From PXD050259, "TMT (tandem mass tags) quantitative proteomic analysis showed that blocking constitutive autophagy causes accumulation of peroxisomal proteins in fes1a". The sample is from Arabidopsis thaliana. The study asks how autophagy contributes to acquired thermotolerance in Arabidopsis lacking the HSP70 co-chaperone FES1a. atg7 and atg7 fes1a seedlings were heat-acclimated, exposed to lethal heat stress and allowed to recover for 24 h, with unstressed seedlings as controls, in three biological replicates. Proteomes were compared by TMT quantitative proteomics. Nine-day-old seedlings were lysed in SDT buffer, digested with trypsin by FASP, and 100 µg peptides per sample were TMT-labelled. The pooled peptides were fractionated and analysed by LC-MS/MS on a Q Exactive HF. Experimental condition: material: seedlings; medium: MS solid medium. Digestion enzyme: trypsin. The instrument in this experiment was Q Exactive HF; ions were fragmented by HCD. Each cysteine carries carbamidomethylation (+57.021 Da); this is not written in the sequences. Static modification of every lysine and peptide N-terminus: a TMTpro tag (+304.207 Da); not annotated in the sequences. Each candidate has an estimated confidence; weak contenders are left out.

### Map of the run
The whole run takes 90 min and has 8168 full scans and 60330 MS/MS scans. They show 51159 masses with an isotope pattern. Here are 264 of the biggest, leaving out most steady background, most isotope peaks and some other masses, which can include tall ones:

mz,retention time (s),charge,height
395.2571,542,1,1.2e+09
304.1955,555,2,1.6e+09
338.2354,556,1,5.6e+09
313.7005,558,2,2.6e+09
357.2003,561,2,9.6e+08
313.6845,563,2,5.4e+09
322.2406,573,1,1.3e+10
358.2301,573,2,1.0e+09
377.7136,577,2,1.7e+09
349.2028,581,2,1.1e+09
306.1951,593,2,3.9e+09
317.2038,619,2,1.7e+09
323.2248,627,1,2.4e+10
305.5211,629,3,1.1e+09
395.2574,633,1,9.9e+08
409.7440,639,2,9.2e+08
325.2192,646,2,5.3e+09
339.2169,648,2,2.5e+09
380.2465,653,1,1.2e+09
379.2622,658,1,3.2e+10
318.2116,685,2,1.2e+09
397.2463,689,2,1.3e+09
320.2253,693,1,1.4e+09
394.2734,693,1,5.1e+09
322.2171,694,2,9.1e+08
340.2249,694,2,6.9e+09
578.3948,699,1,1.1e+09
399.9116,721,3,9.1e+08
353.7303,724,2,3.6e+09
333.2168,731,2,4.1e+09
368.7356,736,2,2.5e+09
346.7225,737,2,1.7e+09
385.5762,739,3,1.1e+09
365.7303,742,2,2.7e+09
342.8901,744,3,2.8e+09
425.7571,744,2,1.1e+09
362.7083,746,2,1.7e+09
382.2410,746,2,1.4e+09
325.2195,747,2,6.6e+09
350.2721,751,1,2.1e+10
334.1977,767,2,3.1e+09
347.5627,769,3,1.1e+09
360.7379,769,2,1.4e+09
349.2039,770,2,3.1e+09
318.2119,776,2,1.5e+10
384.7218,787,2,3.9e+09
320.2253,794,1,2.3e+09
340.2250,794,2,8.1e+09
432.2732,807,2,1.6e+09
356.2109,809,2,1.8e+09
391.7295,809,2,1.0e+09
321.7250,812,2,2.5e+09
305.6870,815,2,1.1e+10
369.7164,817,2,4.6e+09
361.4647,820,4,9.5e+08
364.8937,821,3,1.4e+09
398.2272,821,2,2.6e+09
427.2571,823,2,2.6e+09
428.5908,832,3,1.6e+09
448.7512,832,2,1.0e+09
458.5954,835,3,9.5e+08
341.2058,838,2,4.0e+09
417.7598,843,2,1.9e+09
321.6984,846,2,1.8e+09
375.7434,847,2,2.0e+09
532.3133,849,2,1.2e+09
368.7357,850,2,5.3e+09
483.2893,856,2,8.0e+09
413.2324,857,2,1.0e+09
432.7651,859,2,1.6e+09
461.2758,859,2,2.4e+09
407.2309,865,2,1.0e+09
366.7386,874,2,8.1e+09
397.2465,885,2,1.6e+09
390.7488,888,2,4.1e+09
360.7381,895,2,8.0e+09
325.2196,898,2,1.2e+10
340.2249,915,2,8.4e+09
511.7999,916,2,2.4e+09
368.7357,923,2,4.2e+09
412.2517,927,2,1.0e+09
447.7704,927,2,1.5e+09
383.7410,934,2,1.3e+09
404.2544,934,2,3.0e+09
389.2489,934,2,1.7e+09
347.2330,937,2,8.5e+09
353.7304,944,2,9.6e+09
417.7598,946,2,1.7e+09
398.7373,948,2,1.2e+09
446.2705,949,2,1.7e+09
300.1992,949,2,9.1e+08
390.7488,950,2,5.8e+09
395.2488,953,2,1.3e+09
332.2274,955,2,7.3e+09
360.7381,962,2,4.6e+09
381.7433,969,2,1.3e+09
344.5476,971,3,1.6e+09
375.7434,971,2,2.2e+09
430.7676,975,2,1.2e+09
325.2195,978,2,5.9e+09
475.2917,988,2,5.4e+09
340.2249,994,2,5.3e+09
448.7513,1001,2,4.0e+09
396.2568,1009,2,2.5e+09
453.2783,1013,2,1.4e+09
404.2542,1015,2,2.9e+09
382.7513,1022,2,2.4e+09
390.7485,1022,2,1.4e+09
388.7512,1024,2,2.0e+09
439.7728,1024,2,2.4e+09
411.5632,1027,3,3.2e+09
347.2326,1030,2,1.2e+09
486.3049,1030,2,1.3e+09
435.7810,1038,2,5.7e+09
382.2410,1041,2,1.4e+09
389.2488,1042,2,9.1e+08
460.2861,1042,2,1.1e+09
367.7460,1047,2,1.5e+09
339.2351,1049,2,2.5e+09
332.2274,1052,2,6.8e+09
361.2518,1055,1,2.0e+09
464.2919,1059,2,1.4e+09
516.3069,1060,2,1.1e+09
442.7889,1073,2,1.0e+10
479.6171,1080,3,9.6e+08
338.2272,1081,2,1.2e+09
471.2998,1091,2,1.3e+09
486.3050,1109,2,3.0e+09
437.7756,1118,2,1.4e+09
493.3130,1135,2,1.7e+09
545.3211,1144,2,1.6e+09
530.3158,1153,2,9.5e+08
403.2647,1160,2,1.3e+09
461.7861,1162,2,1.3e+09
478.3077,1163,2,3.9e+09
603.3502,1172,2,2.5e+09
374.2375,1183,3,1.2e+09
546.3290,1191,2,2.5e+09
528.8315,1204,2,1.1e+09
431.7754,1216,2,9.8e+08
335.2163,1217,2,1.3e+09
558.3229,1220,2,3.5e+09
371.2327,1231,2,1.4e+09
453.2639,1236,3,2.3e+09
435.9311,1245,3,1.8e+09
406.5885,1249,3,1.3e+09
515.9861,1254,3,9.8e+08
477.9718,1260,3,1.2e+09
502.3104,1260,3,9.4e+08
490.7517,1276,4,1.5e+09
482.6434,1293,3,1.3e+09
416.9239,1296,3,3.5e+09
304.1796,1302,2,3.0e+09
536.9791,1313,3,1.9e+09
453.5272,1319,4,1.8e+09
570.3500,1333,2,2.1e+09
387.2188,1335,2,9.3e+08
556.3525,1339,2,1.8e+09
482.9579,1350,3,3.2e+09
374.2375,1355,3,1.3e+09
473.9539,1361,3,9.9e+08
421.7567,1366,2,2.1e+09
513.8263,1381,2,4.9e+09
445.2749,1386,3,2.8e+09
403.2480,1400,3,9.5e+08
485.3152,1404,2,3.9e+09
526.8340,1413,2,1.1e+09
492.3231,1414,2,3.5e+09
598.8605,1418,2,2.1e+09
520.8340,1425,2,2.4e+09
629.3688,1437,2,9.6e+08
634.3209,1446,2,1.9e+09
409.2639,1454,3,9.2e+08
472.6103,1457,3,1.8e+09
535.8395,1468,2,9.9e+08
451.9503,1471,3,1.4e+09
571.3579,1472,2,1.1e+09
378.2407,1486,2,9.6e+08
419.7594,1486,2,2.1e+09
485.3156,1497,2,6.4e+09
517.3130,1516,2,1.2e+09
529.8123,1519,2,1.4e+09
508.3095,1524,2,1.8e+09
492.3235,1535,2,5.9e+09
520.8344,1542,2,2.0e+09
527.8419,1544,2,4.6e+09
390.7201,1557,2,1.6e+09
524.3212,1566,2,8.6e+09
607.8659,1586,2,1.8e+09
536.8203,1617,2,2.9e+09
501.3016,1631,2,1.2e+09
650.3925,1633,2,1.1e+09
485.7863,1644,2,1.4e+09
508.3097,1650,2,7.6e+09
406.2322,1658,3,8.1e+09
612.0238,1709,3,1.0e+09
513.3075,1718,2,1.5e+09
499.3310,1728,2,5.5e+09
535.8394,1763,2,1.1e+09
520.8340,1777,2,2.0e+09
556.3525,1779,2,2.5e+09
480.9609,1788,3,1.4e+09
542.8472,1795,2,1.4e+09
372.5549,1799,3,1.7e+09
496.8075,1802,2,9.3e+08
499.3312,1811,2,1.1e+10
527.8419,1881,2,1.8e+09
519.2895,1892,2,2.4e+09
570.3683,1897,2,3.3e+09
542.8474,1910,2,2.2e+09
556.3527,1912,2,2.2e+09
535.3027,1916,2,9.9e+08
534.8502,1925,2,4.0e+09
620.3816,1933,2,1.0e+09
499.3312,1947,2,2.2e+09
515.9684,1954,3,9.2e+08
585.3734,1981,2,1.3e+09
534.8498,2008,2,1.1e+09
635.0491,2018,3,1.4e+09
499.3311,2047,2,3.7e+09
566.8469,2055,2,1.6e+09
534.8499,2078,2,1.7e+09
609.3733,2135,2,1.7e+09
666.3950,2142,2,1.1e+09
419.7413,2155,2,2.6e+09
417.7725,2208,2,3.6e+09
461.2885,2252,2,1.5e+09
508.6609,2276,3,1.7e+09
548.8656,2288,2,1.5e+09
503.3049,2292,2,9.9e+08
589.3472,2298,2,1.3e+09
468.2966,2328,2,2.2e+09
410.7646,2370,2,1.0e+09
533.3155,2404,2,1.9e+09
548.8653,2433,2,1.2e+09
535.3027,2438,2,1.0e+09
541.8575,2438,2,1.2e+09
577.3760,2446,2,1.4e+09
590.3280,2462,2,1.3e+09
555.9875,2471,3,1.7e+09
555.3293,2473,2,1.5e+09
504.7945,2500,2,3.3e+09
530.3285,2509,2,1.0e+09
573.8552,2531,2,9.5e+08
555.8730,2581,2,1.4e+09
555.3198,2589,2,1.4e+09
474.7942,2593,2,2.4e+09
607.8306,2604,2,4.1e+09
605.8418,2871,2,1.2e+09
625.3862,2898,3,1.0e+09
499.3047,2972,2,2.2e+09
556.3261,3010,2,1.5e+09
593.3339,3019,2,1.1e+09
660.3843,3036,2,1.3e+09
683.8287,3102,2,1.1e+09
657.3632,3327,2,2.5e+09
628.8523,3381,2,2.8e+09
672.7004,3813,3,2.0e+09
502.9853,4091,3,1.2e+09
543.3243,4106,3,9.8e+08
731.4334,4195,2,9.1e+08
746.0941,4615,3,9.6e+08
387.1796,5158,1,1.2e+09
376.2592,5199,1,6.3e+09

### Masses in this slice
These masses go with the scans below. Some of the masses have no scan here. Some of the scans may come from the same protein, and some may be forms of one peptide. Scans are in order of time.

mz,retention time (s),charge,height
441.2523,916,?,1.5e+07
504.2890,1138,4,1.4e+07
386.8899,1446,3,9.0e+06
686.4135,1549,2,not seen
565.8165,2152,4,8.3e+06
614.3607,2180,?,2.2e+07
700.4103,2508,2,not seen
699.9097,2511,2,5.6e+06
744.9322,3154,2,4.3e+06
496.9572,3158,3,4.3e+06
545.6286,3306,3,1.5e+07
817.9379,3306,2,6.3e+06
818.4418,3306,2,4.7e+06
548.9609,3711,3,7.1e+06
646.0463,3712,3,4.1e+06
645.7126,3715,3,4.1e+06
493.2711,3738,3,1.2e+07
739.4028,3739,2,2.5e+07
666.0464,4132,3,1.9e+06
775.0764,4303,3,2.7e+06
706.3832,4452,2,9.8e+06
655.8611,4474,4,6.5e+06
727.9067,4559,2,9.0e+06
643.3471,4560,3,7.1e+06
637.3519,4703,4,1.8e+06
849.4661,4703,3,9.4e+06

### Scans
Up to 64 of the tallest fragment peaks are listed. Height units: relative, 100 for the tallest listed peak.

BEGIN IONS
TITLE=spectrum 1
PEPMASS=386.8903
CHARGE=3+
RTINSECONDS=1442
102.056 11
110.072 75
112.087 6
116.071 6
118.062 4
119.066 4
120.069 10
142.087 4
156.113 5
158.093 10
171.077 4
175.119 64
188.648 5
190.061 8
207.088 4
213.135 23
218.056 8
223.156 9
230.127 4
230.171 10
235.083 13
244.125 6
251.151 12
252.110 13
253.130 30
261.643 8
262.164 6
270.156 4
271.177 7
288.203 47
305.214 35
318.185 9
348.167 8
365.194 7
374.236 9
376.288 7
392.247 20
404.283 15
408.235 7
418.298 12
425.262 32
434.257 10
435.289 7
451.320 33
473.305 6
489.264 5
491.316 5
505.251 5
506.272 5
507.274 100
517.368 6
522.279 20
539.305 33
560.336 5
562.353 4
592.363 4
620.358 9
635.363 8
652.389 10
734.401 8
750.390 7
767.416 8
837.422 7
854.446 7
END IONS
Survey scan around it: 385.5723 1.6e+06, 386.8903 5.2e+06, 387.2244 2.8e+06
Interpretation: SDLNHLR
Estimated confidence: confident
Other candidates: none
Ions assigned: {"175.12": "y1+ +R", "288.20": "y2+ +L", "425.26": "y3+ +H", "213.14": "y3++", "539.31": "y4+ +N", "270.16": "y4++", "652.39": "y5+ +L", "767.42": "y6+ +D", "392.25": "b1+ +S", "507.27": "b2+ +D", "620.36": "b3+ +L", "734.40": "b4+ +N", "158.09": "y1-NH3+", "271.18": "y2-NH3+", "408.24": "y3-NH3+", "522.28": "y4-NH3+", "261.64": "y4-NH3++", "635.36": "y5-NH3+", "318.19": "y5-NH3++", "750.39": "y6-NH3+", "489.26": "b2-H2O+", "592.36": "a3+", "223.16": "int HL-CO", "251.15": "int HL", "252.11": "int NH", "365.19": "int LNH", "110.07": "immonium H", "112.09": "immonium R-NH3", "305.21": "whole tag"}

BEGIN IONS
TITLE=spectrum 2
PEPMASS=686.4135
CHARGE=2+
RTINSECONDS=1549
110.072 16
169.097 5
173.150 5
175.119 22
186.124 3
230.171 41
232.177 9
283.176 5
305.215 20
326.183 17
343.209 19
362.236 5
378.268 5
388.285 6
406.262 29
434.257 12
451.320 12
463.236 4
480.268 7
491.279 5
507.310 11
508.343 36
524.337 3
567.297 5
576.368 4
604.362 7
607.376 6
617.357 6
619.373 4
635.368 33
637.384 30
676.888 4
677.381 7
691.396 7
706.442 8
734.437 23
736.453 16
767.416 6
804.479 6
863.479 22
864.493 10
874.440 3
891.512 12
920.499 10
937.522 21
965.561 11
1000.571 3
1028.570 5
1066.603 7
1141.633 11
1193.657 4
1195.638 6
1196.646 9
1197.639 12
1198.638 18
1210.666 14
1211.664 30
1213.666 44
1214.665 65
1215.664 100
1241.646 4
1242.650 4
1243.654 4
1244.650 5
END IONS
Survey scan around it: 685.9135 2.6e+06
Interpretation: TTQVEGK with an M+1 precursor
Estimated confidence: confident
Other candidates: none
Ions assigned: {"451.32": "y1+ +K", "508.34": "y2+ +G", "637.38": "y3+ +E", "736.45": "y4+ +V", "965.56": "y6+ +TQ", "406.26": "b1+ +T", "507.31": "b2+ +T", "635.37": "b3+ +Q", "734.44": "b4+ +V", "863.48": "b5+ +E", "920.50": "b6+ +G", "619.37": "y3-H2O+", "617.36": "b3-H2O+", "378.27": "a1+", "607.38": "a3+", "706.44": "a4+", "305.22": "whole tag"}

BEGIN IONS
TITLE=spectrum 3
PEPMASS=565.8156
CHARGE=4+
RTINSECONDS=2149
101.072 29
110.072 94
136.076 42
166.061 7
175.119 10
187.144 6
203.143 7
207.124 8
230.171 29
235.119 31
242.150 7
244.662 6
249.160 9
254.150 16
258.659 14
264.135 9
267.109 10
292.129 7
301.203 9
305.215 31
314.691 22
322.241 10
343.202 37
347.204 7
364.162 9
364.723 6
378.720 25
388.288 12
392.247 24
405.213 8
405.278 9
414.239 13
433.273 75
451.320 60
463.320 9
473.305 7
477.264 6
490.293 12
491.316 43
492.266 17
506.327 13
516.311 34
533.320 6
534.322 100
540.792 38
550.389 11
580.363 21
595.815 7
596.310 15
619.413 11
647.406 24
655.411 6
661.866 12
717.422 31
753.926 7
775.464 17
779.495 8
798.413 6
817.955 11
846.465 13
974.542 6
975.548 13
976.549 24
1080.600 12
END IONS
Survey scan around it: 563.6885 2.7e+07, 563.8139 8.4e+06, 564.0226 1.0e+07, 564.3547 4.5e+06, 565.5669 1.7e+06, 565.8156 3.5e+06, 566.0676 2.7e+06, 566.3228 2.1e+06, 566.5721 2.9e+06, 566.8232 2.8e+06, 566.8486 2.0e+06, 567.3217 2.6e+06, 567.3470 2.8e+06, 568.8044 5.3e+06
Interpretation: QTIQYIQPHEHEK with an M+1 precursor
Estimated confidence: confident
Other candidates: none
Ions assigned: {"451.32": "y1+ +K", "580.36": "y2+ +E", "717.42": "y3+ +H", "846.47": "y4+ +E", "492.27": "y5++ +H", "540.79": "y6++ +P", "433.27": "b1+ +Q", "534.32": "b2+ +T", "647.41": "b3+ +I", "775.46": "b4+ +Q", "595.82": "y7-H2O++", "596.31": "y7-NH3++", "798.41": "y10-NH3++", "516.31": "b2-H2O+", "405.28": "a1+", "506.33": "a2+", "619.41": "a3+", "207.12": "int PH-CO", "235.12": "int PH", "242.15": "int IQ", "264.14": "int QY-CO", "267.11": "int HE", "292.13": "int QY", "364.16": "int PHE", "405.21": "int IQY", "101.07": "immonium Q", "110.07": "immonium H", "136.08": "immonium Y", "305.22": "whole tag"}

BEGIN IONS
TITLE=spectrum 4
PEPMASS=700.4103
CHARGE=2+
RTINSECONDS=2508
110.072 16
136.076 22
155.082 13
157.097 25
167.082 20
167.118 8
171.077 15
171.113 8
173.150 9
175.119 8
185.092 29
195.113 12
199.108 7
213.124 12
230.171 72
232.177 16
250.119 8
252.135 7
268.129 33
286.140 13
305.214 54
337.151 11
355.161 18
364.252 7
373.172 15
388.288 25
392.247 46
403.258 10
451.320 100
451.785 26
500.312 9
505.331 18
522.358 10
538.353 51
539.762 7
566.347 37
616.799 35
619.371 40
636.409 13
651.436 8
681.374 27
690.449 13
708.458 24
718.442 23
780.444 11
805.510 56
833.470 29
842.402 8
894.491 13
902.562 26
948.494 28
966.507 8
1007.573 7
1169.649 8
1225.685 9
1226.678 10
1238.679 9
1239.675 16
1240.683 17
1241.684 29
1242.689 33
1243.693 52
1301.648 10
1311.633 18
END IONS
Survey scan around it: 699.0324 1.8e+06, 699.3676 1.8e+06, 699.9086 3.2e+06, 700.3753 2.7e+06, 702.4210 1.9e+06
Interpretation: SLNVDDK with an M+1 precursor
Estimated confidence: confident
Other candidates: none
Ions assigned: {"451.32": "y1+ +K", "566.35": "y2+ +D", "681.37": "y3+ +D", "780.44": "y4+ +V", "894.49": "y5+ +N", "1007.57": "y6+ +L", "392.25": "b1+ +S", "505.33": "b2+ +L", "619.37": "b3+ +N", "718.44": "b4+ +V", "833.47": "b5+ +D", "948.49": "b6+ +D", "364.25": "a1+", "690.45": "a4+", "305.21": "whole tag"}

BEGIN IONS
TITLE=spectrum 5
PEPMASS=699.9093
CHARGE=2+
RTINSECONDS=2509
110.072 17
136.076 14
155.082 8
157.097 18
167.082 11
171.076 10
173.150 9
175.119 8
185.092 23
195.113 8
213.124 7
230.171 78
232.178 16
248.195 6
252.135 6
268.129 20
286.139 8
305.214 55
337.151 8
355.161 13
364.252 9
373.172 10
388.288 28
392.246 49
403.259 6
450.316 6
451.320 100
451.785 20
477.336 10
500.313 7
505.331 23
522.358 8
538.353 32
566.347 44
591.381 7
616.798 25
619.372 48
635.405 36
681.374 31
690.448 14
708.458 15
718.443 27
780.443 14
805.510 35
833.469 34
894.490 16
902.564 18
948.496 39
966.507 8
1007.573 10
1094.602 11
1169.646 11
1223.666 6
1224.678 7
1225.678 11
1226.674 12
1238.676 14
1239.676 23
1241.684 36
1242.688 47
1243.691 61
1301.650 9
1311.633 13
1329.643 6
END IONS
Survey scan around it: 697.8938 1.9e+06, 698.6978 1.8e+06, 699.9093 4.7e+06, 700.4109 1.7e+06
Interpretation: SLNVDDK
Estimated confidence: confident
Other candidates: none
Ions assigned: {"451.32": "y1+ +K", "566.35": "y2+ +D", "681.37": "y3+ +D", "780.44": "y4+ +V", "894.49": "y5+ +N", "1007.57": "y6+ +L", "392.25": "b1+ +S", "505.33": "b2+ +L", "619.37": "b3+ +N", "718.44": "b4+ +V", "833.47": "b5+ +D", "948.50": "b6+ +D", "364.25": "a1+", "477.34": "a2+", "591.38": "a3+", "690.45": "a4+", "305.21": "whole tag"}

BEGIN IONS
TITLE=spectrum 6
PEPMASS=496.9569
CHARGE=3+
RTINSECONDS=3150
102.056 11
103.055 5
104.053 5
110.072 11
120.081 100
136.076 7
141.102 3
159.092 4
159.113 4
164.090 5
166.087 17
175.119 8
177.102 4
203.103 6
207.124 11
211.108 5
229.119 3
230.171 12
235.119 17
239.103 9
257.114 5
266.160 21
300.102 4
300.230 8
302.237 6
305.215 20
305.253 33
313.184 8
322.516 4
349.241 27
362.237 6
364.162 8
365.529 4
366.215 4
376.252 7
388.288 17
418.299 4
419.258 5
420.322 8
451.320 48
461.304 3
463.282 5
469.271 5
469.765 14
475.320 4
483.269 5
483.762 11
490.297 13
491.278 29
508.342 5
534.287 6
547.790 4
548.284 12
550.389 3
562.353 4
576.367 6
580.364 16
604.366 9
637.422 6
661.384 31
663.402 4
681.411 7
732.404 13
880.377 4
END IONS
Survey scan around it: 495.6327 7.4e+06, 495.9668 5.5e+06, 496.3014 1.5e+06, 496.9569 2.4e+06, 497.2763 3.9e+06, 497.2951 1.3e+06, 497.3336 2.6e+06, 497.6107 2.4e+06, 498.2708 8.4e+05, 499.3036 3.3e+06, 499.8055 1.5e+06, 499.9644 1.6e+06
Interpretation: GEIGFTEK
Estimated confidence: confident
Other candidates: none
Ions assigned: {"451.32": "y1+ +K", "580.36": "y2+ +E", "681.41": "y3+ +T", "362.24": "b1+ +G", "491.28": "b2+ +E", "604.37": "b3+ +I", "661.38": "b4+ +G", "562.35": "y2-H2O+", "663.40": "y3-H2O+", "463.28": "a2+", "576.37": "a3+", "102.06": "immonium E", "120.08": "immonium F", "305.22": "whole tag"}

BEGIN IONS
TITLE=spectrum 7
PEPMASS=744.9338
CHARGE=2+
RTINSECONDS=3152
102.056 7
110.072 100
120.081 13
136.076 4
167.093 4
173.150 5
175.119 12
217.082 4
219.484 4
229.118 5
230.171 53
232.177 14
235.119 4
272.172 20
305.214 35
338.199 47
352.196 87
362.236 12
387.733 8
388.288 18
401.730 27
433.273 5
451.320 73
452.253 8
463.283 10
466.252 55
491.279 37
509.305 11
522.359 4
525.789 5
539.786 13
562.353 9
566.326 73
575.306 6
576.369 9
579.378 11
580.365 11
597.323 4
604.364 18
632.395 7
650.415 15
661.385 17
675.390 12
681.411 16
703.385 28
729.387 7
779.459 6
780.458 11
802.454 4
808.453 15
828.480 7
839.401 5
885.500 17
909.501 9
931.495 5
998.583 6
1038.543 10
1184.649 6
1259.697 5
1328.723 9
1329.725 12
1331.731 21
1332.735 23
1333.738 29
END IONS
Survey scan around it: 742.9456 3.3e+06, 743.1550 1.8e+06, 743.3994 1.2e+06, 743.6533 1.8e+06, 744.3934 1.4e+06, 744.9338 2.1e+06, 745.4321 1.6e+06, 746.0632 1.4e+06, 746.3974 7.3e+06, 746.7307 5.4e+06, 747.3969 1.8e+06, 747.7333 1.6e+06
Same neutral mass as scan 6, at another charge and at about the same time. Shared peaks include that scan's b1+, b2+, b3+, b4+, y1+, y2+ and y3+.
Interpretation: GEIGFTEK
Estimated confidence: confident
Other candidates: none
Ions assigned: {"451.32": "y1+ +K", "580.37": "y2+ +E", "681.41": "y3+ +T", "828.48": "y4+ +F", "885.50": "y5+ +G", "998.58": "y6+ +I", "362.24": "b1+ +G", "491.28": "b2+ +E", "604.36": "b3+ +I", "661.39": "b4+ +G", "808.45": "b5+ +F", "909.50": "b6+ +T", "1038.54": "b7+ +E", "562.35": "y2-H2O+", "463.28": "a2+", "576.37": "a3+", "780.46": "a5+", "102.06": "immonium E", "120.08": "immonium F", "305.21": "whole tag"}
Further peaks fit a co-eluting peptide: GFGHVEFASSEEAQK, 3+, precursor 744.39. Ions: b2+ 509.31, b3+ 566.33, y2+ 579.38, y3+ 650.42, b4+ 703.39, y4+ 779.46, b5+ 802.45, b6+ 931.50

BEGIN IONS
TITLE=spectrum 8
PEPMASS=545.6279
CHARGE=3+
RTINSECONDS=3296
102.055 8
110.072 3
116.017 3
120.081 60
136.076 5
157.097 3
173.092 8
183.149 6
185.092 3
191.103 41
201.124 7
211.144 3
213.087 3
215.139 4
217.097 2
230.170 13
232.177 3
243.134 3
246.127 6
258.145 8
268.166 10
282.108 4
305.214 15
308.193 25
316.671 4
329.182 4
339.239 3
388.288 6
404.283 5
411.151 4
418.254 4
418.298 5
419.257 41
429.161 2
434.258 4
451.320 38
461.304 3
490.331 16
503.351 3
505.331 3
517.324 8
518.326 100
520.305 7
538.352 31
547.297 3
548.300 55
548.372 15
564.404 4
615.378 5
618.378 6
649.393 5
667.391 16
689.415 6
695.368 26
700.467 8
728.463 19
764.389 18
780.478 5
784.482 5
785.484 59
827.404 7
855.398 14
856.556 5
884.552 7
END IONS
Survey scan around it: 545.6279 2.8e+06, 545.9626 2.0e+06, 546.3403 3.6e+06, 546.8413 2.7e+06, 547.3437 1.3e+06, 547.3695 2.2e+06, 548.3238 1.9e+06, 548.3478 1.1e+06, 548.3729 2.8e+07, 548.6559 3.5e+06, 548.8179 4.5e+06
Interpretation: NEFCLESK
Estimated confidence: confident
Other candidates: none
Ions assigned: {"451.32": "y1+ +K", "538.35": "y2+ +S", "667.39": "y3+ +E", "780.48": "y4+ +L", "419.26": "b1+ +N", "548.30": "b2+ +E", "695.37": "b3+ +F", "855.40": "b4+ +C", "520.31": "a2+", "827.40": "a4+", "102.06": "immonium E", "120.08": "immonium F", "305.21": "whole tag"}

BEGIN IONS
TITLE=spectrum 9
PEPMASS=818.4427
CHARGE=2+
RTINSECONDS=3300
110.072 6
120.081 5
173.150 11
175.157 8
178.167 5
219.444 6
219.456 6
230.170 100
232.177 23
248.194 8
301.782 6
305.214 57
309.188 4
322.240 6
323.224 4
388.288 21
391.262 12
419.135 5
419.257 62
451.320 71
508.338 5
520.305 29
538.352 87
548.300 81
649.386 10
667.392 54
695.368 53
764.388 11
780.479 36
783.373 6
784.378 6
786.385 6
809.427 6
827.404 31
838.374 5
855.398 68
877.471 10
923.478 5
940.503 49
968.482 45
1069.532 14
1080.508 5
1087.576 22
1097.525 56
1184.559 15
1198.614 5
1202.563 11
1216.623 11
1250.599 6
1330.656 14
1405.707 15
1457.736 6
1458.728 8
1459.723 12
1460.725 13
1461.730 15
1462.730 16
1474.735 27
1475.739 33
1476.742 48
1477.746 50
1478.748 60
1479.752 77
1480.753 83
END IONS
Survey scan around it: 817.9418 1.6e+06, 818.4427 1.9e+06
Interpretation: NEFCLESK with an M+1 precursor
Estimated confidence: confident
Other candidates: none
Ions assigned: {"451.32": "y1+ +K", "538.35": "y2+ +S", "667.39": "y3+ +E", "780.48": "y4+ +L", "940.50": "y5+ +C", "1087.58": "y6+ +F", "1216.62": "y7+ +E", "419.26": "b1+ +N", "548.30": "b2+ +E", "695.37": "b3+ +F", "855.40": "b4+ +C", "968.48": "b5+ +L", "1097.53": "b6+ +E", "1184.56": "b7+ +S", "649.39": "y3-H2O+", "923.48": "y5-NH3+", "1198.61": "y7-H2O+", "838.37": "b4-NH3+", "1080.51": "b6-NH3+", "391.26": "a1+", "520.31": "a2+", "827.40": "a4+", "1069.53": "a6+", "809.43": "precursor-NH3++", "120.08": "immonium F", "305.21": "whole tag"}

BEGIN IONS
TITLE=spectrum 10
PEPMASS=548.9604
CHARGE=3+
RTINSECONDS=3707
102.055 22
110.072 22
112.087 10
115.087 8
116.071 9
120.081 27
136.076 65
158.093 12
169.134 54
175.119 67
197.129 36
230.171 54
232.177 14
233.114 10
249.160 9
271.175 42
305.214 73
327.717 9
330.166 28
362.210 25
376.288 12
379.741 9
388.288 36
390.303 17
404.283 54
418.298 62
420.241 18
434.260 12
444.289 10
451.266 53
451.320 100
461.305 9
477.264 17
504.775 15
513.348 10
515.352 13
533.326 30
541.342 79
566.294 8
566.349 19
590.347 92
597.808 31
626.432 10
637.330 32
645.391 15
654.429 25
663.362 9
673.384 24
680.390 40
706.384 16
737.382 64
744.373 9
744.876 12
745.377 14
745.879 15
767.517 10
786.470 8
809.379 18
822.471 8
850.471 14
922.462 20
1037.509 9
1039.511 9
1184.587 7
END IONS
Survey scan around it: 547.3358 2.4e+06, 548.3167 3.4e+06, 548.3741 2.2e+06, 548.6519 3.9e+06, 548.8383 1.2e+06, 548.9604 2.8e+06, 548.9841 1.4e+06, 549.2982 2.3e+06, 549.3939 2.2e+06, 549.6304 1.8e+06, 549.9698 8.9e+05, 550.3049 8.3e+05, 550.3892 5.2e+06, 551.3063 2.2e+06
Interpretation: RFDLGDADYLR
Estimated confidence: confident
Other candidates: none
Ions assigned: {"175.12": "y1+ +R", "451.27": "y3+ +YL", "566.29": "y4+ +D", "637.33": "y5+ +A", "809.38": "y7+ +GD", "922.46": "y8+ +L", "362.21": "b3++ +RFD", "504.78": "b6++ +LGD", "597.81": "b8++ +AD", "158.09": "y1-NH3+", "271.18": "y2-NH3+", "706.38": "b3-NH3+", "112.09": "immonium R-NH3", "120.08": "immonium F", "136.08": "immonium Y", "305.21": "whole tag"}

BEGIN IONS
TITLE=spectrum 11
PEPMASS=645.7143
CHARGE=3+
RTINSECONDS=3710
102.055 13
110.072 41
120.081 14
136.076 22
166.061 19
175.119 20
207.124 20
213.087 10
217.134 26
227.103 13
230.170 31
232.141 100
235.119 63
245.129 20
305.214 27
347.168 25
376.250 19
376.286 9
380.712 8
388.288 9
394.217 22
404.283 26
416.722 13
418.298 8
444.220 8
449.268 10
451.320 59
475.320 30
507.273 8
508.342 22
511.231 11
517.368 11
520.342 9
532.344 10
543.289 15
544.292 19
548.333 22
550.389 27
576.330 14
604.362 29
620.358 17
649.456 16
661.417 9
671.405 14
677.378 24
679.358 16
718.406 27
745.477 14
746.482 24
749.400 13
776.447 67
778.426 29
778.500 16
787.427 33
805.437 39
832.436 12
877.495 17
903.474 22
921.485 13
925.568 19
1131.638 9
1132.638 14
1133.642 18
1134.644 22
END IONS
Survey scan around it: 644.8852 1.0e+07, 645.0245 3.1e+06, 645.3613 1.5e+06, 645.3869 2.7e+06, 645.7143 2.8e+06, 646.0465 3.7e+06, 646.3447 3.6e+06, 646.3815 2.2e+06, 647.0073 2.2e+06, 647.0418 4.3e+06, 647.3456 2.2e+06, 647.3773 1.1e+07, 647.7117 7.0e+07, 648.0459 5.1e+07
Interpretation: SGVIDPHFEVVK
Estimated confidence: confident
Other candidates: none
Ions assigned: {"451.32": "y1+ +K", "550.39": "y2+ +V", "649.46": "y3+ +V", "778.50": "y4+ +E", "925.57": "y5+ +F", "449.27": "b2+ +SG", "548.33": "b3+ +V", "661.42": "b4+ +I", "776.45": "b5+ +D", "520.34": "a3+", "511.23": "int PHFE", "102.06": "immonium E", "110.07": "immonium H", "120.08": "immonium F", "305.21": "whole tag"}

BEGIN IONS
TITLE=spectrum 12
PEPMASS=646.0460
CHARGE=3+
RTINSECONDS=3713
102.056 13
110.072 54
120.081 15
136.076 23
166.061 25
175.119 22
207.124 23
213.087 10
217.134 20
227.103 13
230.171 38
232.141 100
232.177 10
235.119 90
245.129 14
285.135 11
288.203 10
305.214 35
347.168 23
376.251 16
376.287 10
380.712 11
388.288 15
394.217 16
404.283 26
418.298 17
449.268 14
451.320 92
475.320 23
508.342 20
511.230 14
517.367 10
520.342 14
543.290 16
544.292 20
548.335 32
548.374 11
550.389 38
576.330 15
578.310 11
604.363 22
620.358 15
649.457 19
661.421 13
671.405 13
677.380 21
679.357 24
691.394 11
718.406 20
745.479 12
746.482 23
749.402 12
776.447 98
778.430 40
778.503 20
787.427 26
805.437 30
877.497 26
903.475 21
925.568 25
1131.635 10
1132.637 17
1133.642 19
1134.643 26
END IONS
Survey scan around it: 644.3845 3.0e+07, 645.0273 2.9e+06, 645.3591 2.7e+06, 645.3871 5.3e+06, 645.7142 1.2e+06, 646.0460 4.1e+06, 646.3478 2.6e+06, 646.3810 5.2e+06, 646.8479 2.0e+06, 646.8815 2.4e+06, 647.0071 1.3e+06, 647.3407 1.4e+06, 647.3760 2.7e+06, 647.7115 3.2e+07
Interpretation: SGVIDPHFEVVK with an M+1 precursor
Estimated confidence: confident
Other candidates: none
Ions assigned: {"451.32": "y1+ +K", "550.39": "y2+ +V", "649.46": "y3+ +V", "778.50": "y4+ +E", "925.57": "y5+ +F", "449.27": "b2+ +SG", "548.34": "b3+ +V", "661.42": "b4+ +I", "776.45": "b5+ +D", "520.34": "a3+", "511.23": "int PHFE", "102.06": "immonium E", "110.07": "immonium H", "120.08": "immonium F", "305.21": "whole tag"}

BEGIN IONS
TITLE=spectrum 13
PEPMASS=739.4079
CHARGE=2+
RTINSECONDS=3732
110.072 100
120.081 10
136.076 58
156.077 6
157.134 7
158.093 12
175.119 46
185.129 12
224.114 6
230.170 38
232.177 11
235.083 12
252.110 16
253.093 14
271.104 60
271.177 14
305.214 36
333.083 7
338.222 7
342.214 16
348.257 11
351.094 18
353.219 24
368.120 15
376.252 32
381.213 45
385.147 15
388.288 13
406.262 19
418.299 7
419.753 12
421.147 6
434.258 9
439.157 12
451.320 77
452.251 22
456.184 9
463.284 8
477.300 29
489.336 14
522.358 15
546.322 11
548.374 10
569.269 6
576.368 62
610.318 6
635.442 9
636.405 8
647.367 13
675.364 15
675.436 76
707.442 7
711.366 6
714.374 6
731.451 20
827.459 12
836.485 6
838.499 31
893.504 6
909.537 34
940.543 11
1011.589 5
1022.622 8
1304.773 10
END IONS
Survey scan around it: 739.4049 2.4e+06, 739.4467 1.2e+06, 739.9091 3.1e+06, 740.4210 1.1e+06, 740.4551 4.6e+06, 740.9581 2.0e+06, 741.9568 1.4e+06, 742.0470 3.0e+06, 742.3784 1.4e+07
Interpretation: TAVVYALANHD
Estimated confidence: probable
Other candidates: none
Ions assigned: {"271.10": "y2+ +HD", "385.15": "y3+ +N", "456.18": "y4+ +A", "569.27": "y5+ +L", "406.26": "b1+ +T", "477.30": "b2+ +A", "576.37": "b3+ +V", "675.44": "b4+ +V", "838.50": "b5+ +Y", "909.54": "b6+ +A", "1022.62": "b7+ +L", "253.09": "y2-H2O+", "368.12": "y3-NH3+", "439.16": "y4-NH3+", "548.37": "a3+", "157.13": "int AL-CO", "185.13": "int AL", "224.11": "int NH-CO", "252.11": "int NH", "110.07": "immonium H", "136.08": "immonium Y", "305.21": "whole tag"}

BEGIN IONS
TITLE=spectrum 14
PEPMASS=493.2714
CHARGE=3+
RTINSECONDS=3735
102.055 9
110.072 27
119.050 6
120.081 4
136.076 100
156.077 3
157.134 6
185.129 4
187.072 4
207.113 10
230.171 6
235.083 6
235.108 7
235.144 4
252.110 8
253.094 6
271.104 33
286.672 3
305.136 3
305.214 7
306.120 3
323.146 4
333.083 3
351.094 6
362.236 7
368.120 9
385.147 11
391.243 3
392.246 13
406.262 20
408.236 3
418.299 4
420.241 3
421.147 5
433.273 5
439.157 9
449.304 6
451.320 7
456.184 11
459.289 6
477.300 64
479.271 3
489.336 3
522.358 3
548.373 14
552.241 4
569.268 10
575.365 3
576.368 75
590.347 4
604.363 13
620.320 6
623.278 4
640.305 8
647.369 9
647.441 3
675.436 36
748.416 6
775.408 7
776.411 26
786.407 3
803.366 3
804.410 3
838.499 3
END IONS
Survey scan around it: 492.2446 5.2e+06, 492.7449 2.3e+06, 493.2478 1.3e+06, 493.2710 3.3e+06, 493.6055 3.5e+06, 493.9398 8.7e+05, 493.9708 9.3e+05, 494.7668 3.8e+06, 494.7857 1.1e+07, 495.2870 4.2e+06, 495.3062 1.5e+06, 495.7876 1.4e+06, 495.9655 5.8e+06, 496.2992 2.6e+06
Same neutral mass as scan 13, at another charge and at about the same time. Recurring here: scan 13's b2+, b3+, b4+, b5+, y2+, y3+, y4+ and y5+.
Interpretation: TAVVYALANHD
Estimated confidence: confident
Other candidates: none
Ions assigned: {"271.10": "y2+ +HD", "385.15": "y3+ +N", "456.18": "y4+ +A", "569.27": "y5+ +L", "640.31": "y6+ +A", "803.37": "y7+ +Y", "406.26": "b1+ +T", "477.30": "b2+ +A", "576.37": "b3+ +V", "675.44": "b4+ +V", "838.50": "b5+ +Y", "253.09": "y2-H2O+", "368.12": "y3-NH3+", "439.16": "y4-NH3+", "552.24": "y5-NH3+", "623.28": "y6-NH3+", "459.29": "b2-H2O+", "449.30": "a2+", "548.37": "a3+", "647.44": "a4+", "157.13": "int AL-CO", "185.13": "int AL", "207.11": "int YA-CO", "235.11": "int YA", "252.11": "int NH", "323.15": "int ANH", "110.07": "immonium H", "136.08": "immonium Y", "305.21": "whole tag"}

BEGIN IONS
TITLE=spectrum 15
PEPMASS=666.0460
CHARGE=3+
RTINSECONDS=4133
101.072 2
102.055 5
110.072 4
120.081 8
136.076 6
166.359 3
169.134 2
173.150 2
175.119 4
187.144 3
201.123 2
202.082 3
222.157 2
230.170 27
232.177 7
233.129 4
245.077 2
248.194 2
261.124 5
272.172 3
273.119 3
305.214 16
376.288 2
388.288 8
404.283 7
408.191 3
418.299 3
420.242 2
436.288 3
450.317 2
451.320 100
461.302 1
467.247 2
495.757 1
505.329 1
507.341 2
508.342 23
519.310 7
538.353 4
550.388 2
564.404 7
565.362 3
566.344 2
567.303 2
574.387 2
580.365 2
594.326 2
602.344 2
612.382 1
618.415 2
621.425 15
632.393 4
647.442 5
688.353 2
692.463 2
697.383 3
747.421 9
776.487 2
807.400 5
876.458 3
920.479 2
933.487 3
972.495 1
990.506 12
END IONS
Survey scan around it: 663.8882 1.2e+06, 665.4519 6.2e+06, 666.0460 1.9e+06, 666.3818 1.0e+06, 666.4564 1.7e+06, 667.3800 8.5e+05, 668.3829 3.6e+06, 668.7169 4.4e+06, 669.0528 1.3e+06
Interpretation: VDIDEGGLSNAIGK
Estimated confidence: confident
Other candidates: none
Ions assigned: {"451.32": "y1+ +K", "508.34": "y2+ +G", "621.43": "y3+ +I", "692.46": "y4+ +A", "404.28": "b1+ +V", "519.31": "b2+ +D", "632.39": "b3+ +I", "747.42": "b4+ +D", "876.46": "b5+ +E", "933.49": "b6+ +G", "990.51": "b7+ +G", "972.50": "b7-H2O+", "376.29": "a1+", "201.12": "int LS", "202.08": "int SN", "245.08": "int DE", "273.12": "int SNA", "102.06": "immonium E", "305.21": "whole tag"}

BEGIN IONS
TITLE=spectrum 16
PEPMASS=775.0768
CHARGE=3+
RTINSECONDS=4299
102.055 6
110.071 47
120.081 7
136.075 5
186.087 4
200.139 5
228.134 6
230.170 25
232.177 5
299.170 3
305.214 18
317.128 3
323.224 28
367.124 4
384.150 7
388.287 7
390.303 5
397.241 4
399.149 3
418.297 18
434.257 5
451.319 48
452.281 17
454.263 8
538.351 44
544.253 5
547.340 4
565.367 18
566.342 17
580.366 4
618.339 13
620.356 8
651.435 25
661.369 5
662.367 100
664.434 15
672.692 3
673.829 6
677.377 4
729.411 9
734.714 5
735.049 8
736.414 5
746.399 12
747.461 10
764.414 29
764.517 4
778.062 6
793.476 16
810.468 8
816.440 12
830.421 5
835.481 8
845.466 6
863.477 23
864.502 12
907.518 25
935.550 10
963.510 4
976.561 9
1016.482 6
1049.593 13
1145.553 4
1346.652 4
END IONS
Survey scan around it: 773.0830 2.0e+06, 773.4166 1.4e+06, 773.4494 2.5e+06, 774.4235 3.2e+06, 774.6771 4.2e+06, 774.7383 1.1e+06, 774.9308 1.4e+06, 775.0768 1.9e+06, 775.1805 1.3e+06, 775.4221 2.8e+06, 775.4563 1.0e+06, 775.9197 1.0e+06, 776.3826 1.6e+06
Interpretation: LSDGSVIPGNN(deam)FSYDK with an M+1 precursor
Estimated confidence: possible
Other candidates: LSDGSVIPGN(deam)NFSYDK with an M+1 precursor, possible
Ions assigned, assuming the first: {"451.32": "y1+ +K", "566.34": "y2+ +D", "729.41": "y3+ +Y", "816.44": "y4+ +S", "963.51": "y5+ +F", "1346.65": "y9+", "673.83": "y9++", "418.30": "b1+ +L", "620.36": "b3+ +SD", "677.38": "b4+ +G", "764.41": "b5+ +S", "863.48": "b6+ +V", "976.56": "b7+ +I", "746.40": "b5-H2O+", "845.47": "b6-H2O+", "390.30": "a1+", "736.41": "a5+", "835.48": "a6+", "384.15": "int PGNN(deam)", "397.24": "int SVIP", "120.08": "immonium F", "136.08": "immonium Y", "305.21": "whole tag"}

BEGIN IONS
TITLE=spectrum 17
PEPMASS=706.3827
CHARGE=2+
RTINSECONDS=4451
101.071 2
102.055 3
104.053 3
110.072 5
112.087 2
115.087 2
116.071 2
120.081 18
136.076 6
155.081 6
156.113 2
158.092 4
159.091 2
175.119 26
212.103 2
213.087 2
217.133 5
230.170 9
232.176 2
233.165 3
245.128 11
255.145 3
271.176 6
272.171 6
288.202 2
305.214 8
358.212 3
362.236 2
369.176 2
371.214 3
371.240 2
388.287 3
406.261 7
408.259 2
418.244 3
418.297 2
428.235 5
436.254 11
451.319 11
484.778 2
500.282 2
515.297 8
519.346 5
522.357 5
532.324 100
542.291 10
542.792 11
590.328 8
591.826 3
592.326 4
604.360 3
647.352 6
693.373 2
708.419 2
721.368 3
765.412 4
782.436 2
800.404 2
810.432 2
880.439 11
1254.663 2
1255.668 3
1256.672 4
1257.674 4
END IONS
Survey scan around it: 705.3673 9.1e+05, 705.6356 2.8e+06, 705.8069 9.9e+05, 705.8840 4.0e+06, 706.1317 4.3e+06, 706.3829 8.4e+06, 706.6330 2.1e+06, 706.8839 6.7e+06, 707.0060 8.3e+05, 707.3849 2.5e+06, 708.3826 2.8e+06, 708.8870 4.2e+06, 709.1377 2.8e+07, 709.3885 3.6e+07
Interpretation: TIMDDPFIR
Estimated confidence: confident
Other candidates: none
Ions assigned: {"175.12": "y1+ +R", "288.20": "y2+ +I", "532.32": "y4+ +PF", "647.35": "y5+ +D", "406.26": "b1+ +T", "519.35": "b2+ +I", "765.41": "b4+ +MD", "880.44": "b5+ +D", "158.09": "y1-NH3+", "271.18": "y2-NH3+", "418.24": "y3-NH3+", "515.30": "y4-NH3+", "213.09": "int DP", "217.13": "int PF-CO", "245.13": "int PF", "358.21": "int PFI", "104.05": "immonium M", "112.09": "immonium R-NH3", "120.08": "immonium F", "305.21": "whole tag"}

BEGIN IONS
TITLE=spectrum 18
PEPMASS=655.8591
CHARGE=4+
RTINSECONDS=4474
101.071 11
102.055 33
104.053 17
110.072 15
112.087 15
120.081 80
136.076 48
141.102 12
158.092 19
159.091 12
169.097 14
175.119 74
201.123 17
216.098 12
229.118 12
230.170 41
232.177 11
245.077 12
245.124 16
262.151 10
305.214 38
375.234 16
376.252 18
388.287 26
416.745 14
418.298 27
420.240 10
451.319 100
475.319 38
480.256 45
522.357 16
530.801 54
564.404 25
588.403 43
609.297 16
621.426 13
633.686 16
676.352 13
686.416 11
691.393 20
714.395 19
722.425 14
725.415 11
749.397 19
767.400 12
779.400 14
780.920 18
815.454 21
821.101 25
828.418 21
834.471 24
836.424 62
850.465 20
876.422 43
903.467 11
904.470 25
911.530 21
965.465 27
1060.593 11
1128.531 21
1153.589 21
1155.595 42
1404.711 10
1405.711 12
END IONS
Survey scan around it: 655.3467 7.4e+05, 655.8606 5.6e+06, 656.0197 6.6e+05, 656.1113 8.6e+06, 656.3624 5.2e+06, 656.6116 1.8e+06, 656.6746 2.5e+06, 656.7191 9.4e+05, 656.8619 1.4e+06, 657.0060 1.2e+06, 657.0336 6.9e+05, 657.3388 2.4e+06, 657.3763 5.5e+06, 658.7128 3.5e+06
Interpretation: LREEIDKYEGGLEAFSR
Estimated confidence: confident
Other candidates: none
Ions assigned: {"175.12": "y1+ +R", "262.15": "y2+ +S", "480.26": "y4+ +AF", "609.30": "y5+ +E", "779.40": "y7+ +GL", "836.42": "y8+ +G", "965.47": "y9+ +E", "1128.53": "y10+ +Y", "780.92": "y11++ +K", "418.30": "b1+ +L", "416.75": "b4++ +REE", "1060.59": "b6+ +ID", "530.80": "b6++", "633.69": "b11+++", "714.40": "b13+++ +LE", "158.09": "y1-NH3+", "245.12": "y2-NH3+", "686.42": "b3-NH3+", "815.45": "b4-NH3+", "725.42": "int KYE", "102.06": "immonium E", "112.09": "immonium R-NH3", "120.08": "immonium F", "136.08": "immonium Y", "305.21": "whole tag"}

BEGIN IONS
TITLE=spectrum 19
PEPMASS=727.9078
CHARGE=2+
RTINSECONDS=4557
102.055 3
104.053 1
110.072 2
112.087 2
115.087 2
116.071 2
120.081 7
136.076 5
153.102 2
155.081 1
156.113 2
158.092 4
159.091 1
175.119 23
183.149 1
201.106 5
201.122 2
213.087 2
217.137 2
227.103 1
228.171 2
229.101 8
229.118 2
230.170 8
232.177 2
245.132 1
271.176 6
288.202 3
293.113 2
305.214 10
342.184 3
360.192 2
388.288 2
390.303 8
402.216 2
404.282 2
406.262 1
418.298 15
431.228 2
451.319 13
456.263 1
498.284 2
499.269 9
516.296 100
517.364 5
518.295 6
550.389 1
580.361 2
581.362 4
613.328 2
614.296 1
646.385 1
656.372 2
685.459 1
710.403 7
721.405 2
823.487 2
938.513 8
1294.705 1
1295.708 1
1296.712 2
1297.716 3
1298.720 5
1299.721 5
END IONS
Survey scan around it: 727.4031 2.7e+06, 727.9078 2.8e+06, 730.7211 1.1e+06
Interpretation: IYEIDPMLR with an M+1 precursor
Estimated confidence: confident
Other candidates: none
Ions assigned: {"175.12": "y1+ +R", "288.20": "y2+ +L", "516.30": "y4+ +PM", "418.30": "b1+ +I", "581.36": "b2+ +Y", "710.40": "b3+ +E", "823.49": "b4+ +I", "938.51": "b5+ +D", "158.09": "y1-NH3+", "271.18": "y2-NH3+", "402.22": "y3-NH3+", "498.28": "y4-H2O+", "499.27": "y4-NH3+", "614.30": "y5-NH3+", "390.30": "a1+", "201.11": "int PM-CO", "201.12": "int ID-CO", "213.09": "int DP", "217.14": "int ML-CO", "229.10": "int PM", "229.12": "int ID", "245.13": "int ML", "293.11": "int YE", "342.18": "int PML", "102.06": "immonium E", "104.05": "immonium M", "112.09": "immonium R-NH3", "136.08": "immonium Y", "305.21": "whole tag"}

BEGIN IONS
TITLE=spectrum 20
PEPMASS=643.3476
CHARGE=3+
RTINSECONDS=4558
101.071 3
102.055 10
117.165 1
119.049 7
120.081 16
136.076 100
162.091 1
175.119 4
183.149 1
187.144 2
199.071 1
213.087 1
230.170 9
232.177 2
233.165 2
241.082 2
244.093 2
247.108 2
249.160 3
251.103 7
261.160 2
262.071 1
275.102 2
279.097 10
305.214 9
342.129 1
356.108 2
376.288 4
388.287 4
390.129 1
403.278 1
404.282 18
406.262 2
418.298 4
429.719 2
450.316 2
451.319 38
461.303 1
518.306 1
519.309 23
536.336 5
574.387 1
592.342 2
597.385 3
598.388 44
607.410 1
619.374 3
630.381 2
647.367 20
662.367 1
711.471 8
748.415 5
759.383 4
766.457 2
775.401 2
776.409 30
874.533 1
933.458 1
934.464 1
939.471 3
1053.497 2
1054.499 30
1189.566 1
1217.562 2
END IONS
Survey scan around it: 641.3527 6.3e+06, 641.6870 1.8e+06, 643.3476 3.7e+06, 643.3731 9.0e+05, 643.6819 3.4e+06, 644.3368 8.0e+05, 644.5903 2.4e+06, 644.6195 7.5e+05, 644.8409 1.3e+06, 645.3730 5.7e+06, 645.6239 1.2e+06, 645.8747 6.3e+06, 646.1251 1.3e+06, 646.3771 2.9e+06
Interpretation: VDQEYDYLFK
Estimated confidence: confident
Other candidates: none
Ions assigned: {"451.32": "y1+ +K", "598.39": "y2+ +F", "711.47": "y3+ +L", "874.53": "y4+ +Y", "404.28": "b1+ +V", "519.31": "b2+ +D", "647.37": "b3+ +Q", "776.41": "b4+ +E", "939.47": "b5+ +Y", "1054.50": "b6+ +D", "1217.56": "b7+ +Y", "759.38": "b4-NH3+", "376.29": "a1+", "619.37": "a3+", "748.42": "a4+", "1189.57": "a7+", "233.17": "int LF-CO", "244.09": "int DQ", "251.10": "int YD-CO", "261.16": "int LF", "279.10": "int YD", "101.07": "immonium Q", "102.06": "immonium E", "120.08": "immonium F", "136.08": "immonium Y", "305.21": "whole tag"}

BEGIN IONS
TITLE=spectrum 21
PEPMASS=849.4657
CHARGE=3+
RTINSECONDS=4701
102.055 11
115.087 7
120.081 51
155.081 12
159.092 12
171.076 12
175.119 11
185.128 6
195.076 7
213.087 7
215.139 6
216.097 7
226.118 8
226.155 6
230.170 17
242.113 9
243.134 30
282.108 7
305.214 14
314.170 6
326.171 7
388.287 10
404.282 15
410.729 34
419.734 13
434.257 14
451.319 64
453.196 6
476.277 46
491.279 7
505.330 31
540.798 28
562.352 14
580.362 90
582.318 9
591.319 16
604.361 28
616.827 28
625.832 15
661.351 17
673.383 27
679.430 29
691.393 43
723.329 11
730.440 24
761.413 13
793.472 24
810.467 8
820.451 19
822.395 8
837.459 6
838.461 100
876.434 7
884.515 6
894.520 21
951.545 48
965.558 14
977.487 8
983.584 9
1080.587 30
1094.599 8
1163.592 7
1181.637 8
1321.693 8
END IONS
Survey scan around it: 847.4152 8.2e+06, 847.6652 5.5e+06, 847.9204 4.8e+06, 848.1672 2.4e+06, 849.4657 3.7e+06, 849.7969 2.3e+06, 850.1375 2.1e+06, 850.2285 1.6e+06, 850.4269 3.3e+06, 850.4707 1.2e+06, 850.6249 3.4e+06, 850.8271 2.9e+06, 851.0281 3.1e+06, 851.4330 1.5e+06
Interpretation: EGLSFLETSALEATNVEK
Estimated confidence: confident
Other candidates: none
Ions assigned: {"451.32": "y1+ +K", "580.36": "y2+ +E", "679.43": "y3+ +V", "793.47": "y4+ +N", "894.52": "y5+ +T", "965.56": "y6+ +A", "1094.60": "y7+ +E", "434.26": "b1+ +E", "491.28": "b2+ +G", "604.36": "b3+ +L", "691.39": "b4+ +S", "838.46": "b5+ +F", "951.55": "b6+ +L", "1080.59": "b7+ +E", "1181.64": "b8+ +T", "562.35": "y2-H2O+", "673.38": "b4-H2O+", "820.45": "b5-H2O+", "1321.69": "b10-H2O+", "810.47": "a5+", "185.13": "int AL", "215.14": "int LE-CO", "216.10": "int TN", "243.13": "int LE", "314.17": "int ALE", "102.06": "immonium E", "120.08": "immonium F", "305.21": "whole tag"}

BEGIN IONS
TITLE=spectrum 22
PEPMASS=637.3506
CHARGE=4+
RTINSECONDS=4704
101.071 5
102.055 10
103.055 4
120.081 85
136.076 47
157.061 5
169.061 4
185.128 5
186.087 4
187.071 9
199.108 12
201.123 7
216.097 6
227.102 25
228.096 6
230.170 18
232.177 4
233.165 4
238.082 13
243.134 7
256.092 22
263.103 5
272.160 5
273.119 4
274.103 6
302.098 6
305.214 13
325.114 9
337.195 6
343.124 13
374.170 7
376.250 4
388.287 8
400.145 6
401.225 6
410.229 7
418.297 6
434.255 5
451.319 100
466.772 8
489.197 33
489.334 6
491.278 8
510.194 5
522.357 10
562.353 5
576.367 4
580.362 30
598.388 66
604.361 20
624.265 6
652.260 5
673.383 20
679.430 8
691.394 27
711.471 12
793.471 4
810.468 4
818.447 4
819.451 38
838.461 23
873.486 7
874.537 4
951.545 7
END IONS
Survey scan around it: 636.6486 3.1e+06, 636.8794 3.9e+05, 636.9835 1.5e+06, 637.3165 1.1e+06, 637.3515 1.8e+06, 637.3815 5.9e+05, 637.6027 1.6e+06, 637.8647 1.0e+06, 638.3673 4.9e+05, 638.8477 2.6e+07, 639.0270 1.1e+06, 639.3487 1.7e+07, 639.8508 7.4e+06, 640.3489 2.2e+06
The same neutral mass as scan 21, in a different charge state and at about the same time. The peaks in common include that scan's b3+, b4+, b5+, b6+, y1+, y2+, y3+ and y4+.
Interpretation: EGLSFLETSALEATNVEK
Estimated confidence: confident
Other candidates: none
Ions assigned: {"451.32": "y1+ +K", "580.36": "y2+ +E", "679.43": "y3+ +V", "793.47": "y4+ +N", "434.26": "b1+ +E", "491.28": "b2+ +G", "604.36": "b3+ +L", "691.39": "b4+ +S", "838.46": "b5+ +F", "951.55": "b6+ +L", "562.35": "y2-H2O+", "673.38": "b4-H2O+", "576.37": "a3+", "810.47": "a5+", "272.16": "int SAL", "102.06": "immonium E", "120.08": "immonium F", "305.21": "whole tag"}

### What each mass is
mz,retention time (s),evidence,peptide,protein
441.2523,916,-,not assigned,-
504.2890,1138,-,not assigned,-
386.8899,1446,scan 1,SDLNHLR,RABA2C (or a close relative)
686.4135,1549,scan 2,TTQVEGK with an M+1 precursor,RABA2C
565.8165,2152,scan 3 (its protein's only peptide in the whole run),QTIQYIQPHEHEK with an M+1 precursor,At1g10490 (or a close relative) (rests on one peptide)
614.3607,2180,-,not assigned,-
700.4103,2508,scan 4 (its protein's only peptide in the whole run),SLNVDDK with an M+1 precursor,RABA1C (rests on one peptide)
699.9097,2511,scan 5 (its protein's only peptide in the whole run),SLNVDDK,RABA1C (rests on one peptide)
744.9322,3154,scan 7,GEIGFTEK,AHB2
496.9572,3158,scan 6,GEIGFTEK,AHB2
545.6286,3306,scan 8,NEFCLESK,RABA2C (or a close relative)
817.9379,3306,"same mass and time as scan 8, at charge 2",NEFCLESK,RABA2C (or a close relative)
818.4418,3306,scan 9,NEFCLESK with an M+1 precursor,RABA2C (or a close relative)
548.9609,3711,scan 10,RFDLGDADYLR,SBE2.2
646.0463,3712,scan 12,SGVIDPHFEVVK with an M+1 precursor,AHB2
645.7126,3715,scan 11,SGVIDPHFEVVK,AHB2
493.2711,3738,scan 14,TAVVYALANHD,SBE2.2
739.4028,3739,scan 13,TAVVYALANHD,SBE2.2
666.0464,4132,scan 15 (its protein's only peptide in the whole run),VDIDEGGLSNAIGK,At1g31020 (rests on one peptide)
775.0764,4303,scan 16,LSDGSVIPGNN(deam)FSYDK with an M+1 precursor (uncertain),SBE2.2
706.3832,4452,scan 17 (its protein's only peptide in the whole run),TIMDDPFIR,CSN2 (rests on one peptide)
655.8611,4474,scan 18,LREEIDKYEGGLEAFSR,SBE2.2
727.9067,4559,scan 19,IYEIDPMLR with an M+1 precursor,SBE2.2
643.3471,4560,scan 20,VDQEYDYLFK,RABA2C
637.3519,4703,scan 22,EGLSFLETSALEATNVEK,RABA2C (or a close relative)
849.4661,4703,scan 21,EGLSFLETSALEATNVEK,RABA2C (or a close relative)

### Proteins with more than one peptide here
- Scans 1, 2, 8, 9, 20, 21 and 22: 5 peptides of Ras-related protein RABA2c (RABA2C, Q96283). These scans cover residues 5-14, 35-42, 53-59, 127-133 and 147-164 of its 217 residues. 3 of the peptides could also come from a close relative.
- Scans 6, 7, 11 and 12: 2 peptides of Anaerobic nitrite reductase AHB2 (AHB2, O24521). These scans cover residues 2-9 and 104-115 of its 158 residues.
- Scans 10, 13, 14, 16, 18 and 19: 5 peptides of 1,4-alpha-glucan-branching enzyme 2-2, chloroplastic/amyloplastic (SBE2.2, Q9LZS3). These scans cover residues 125-133, 149-165, 651-666, 670-680 and 795-805 of its 805 residues.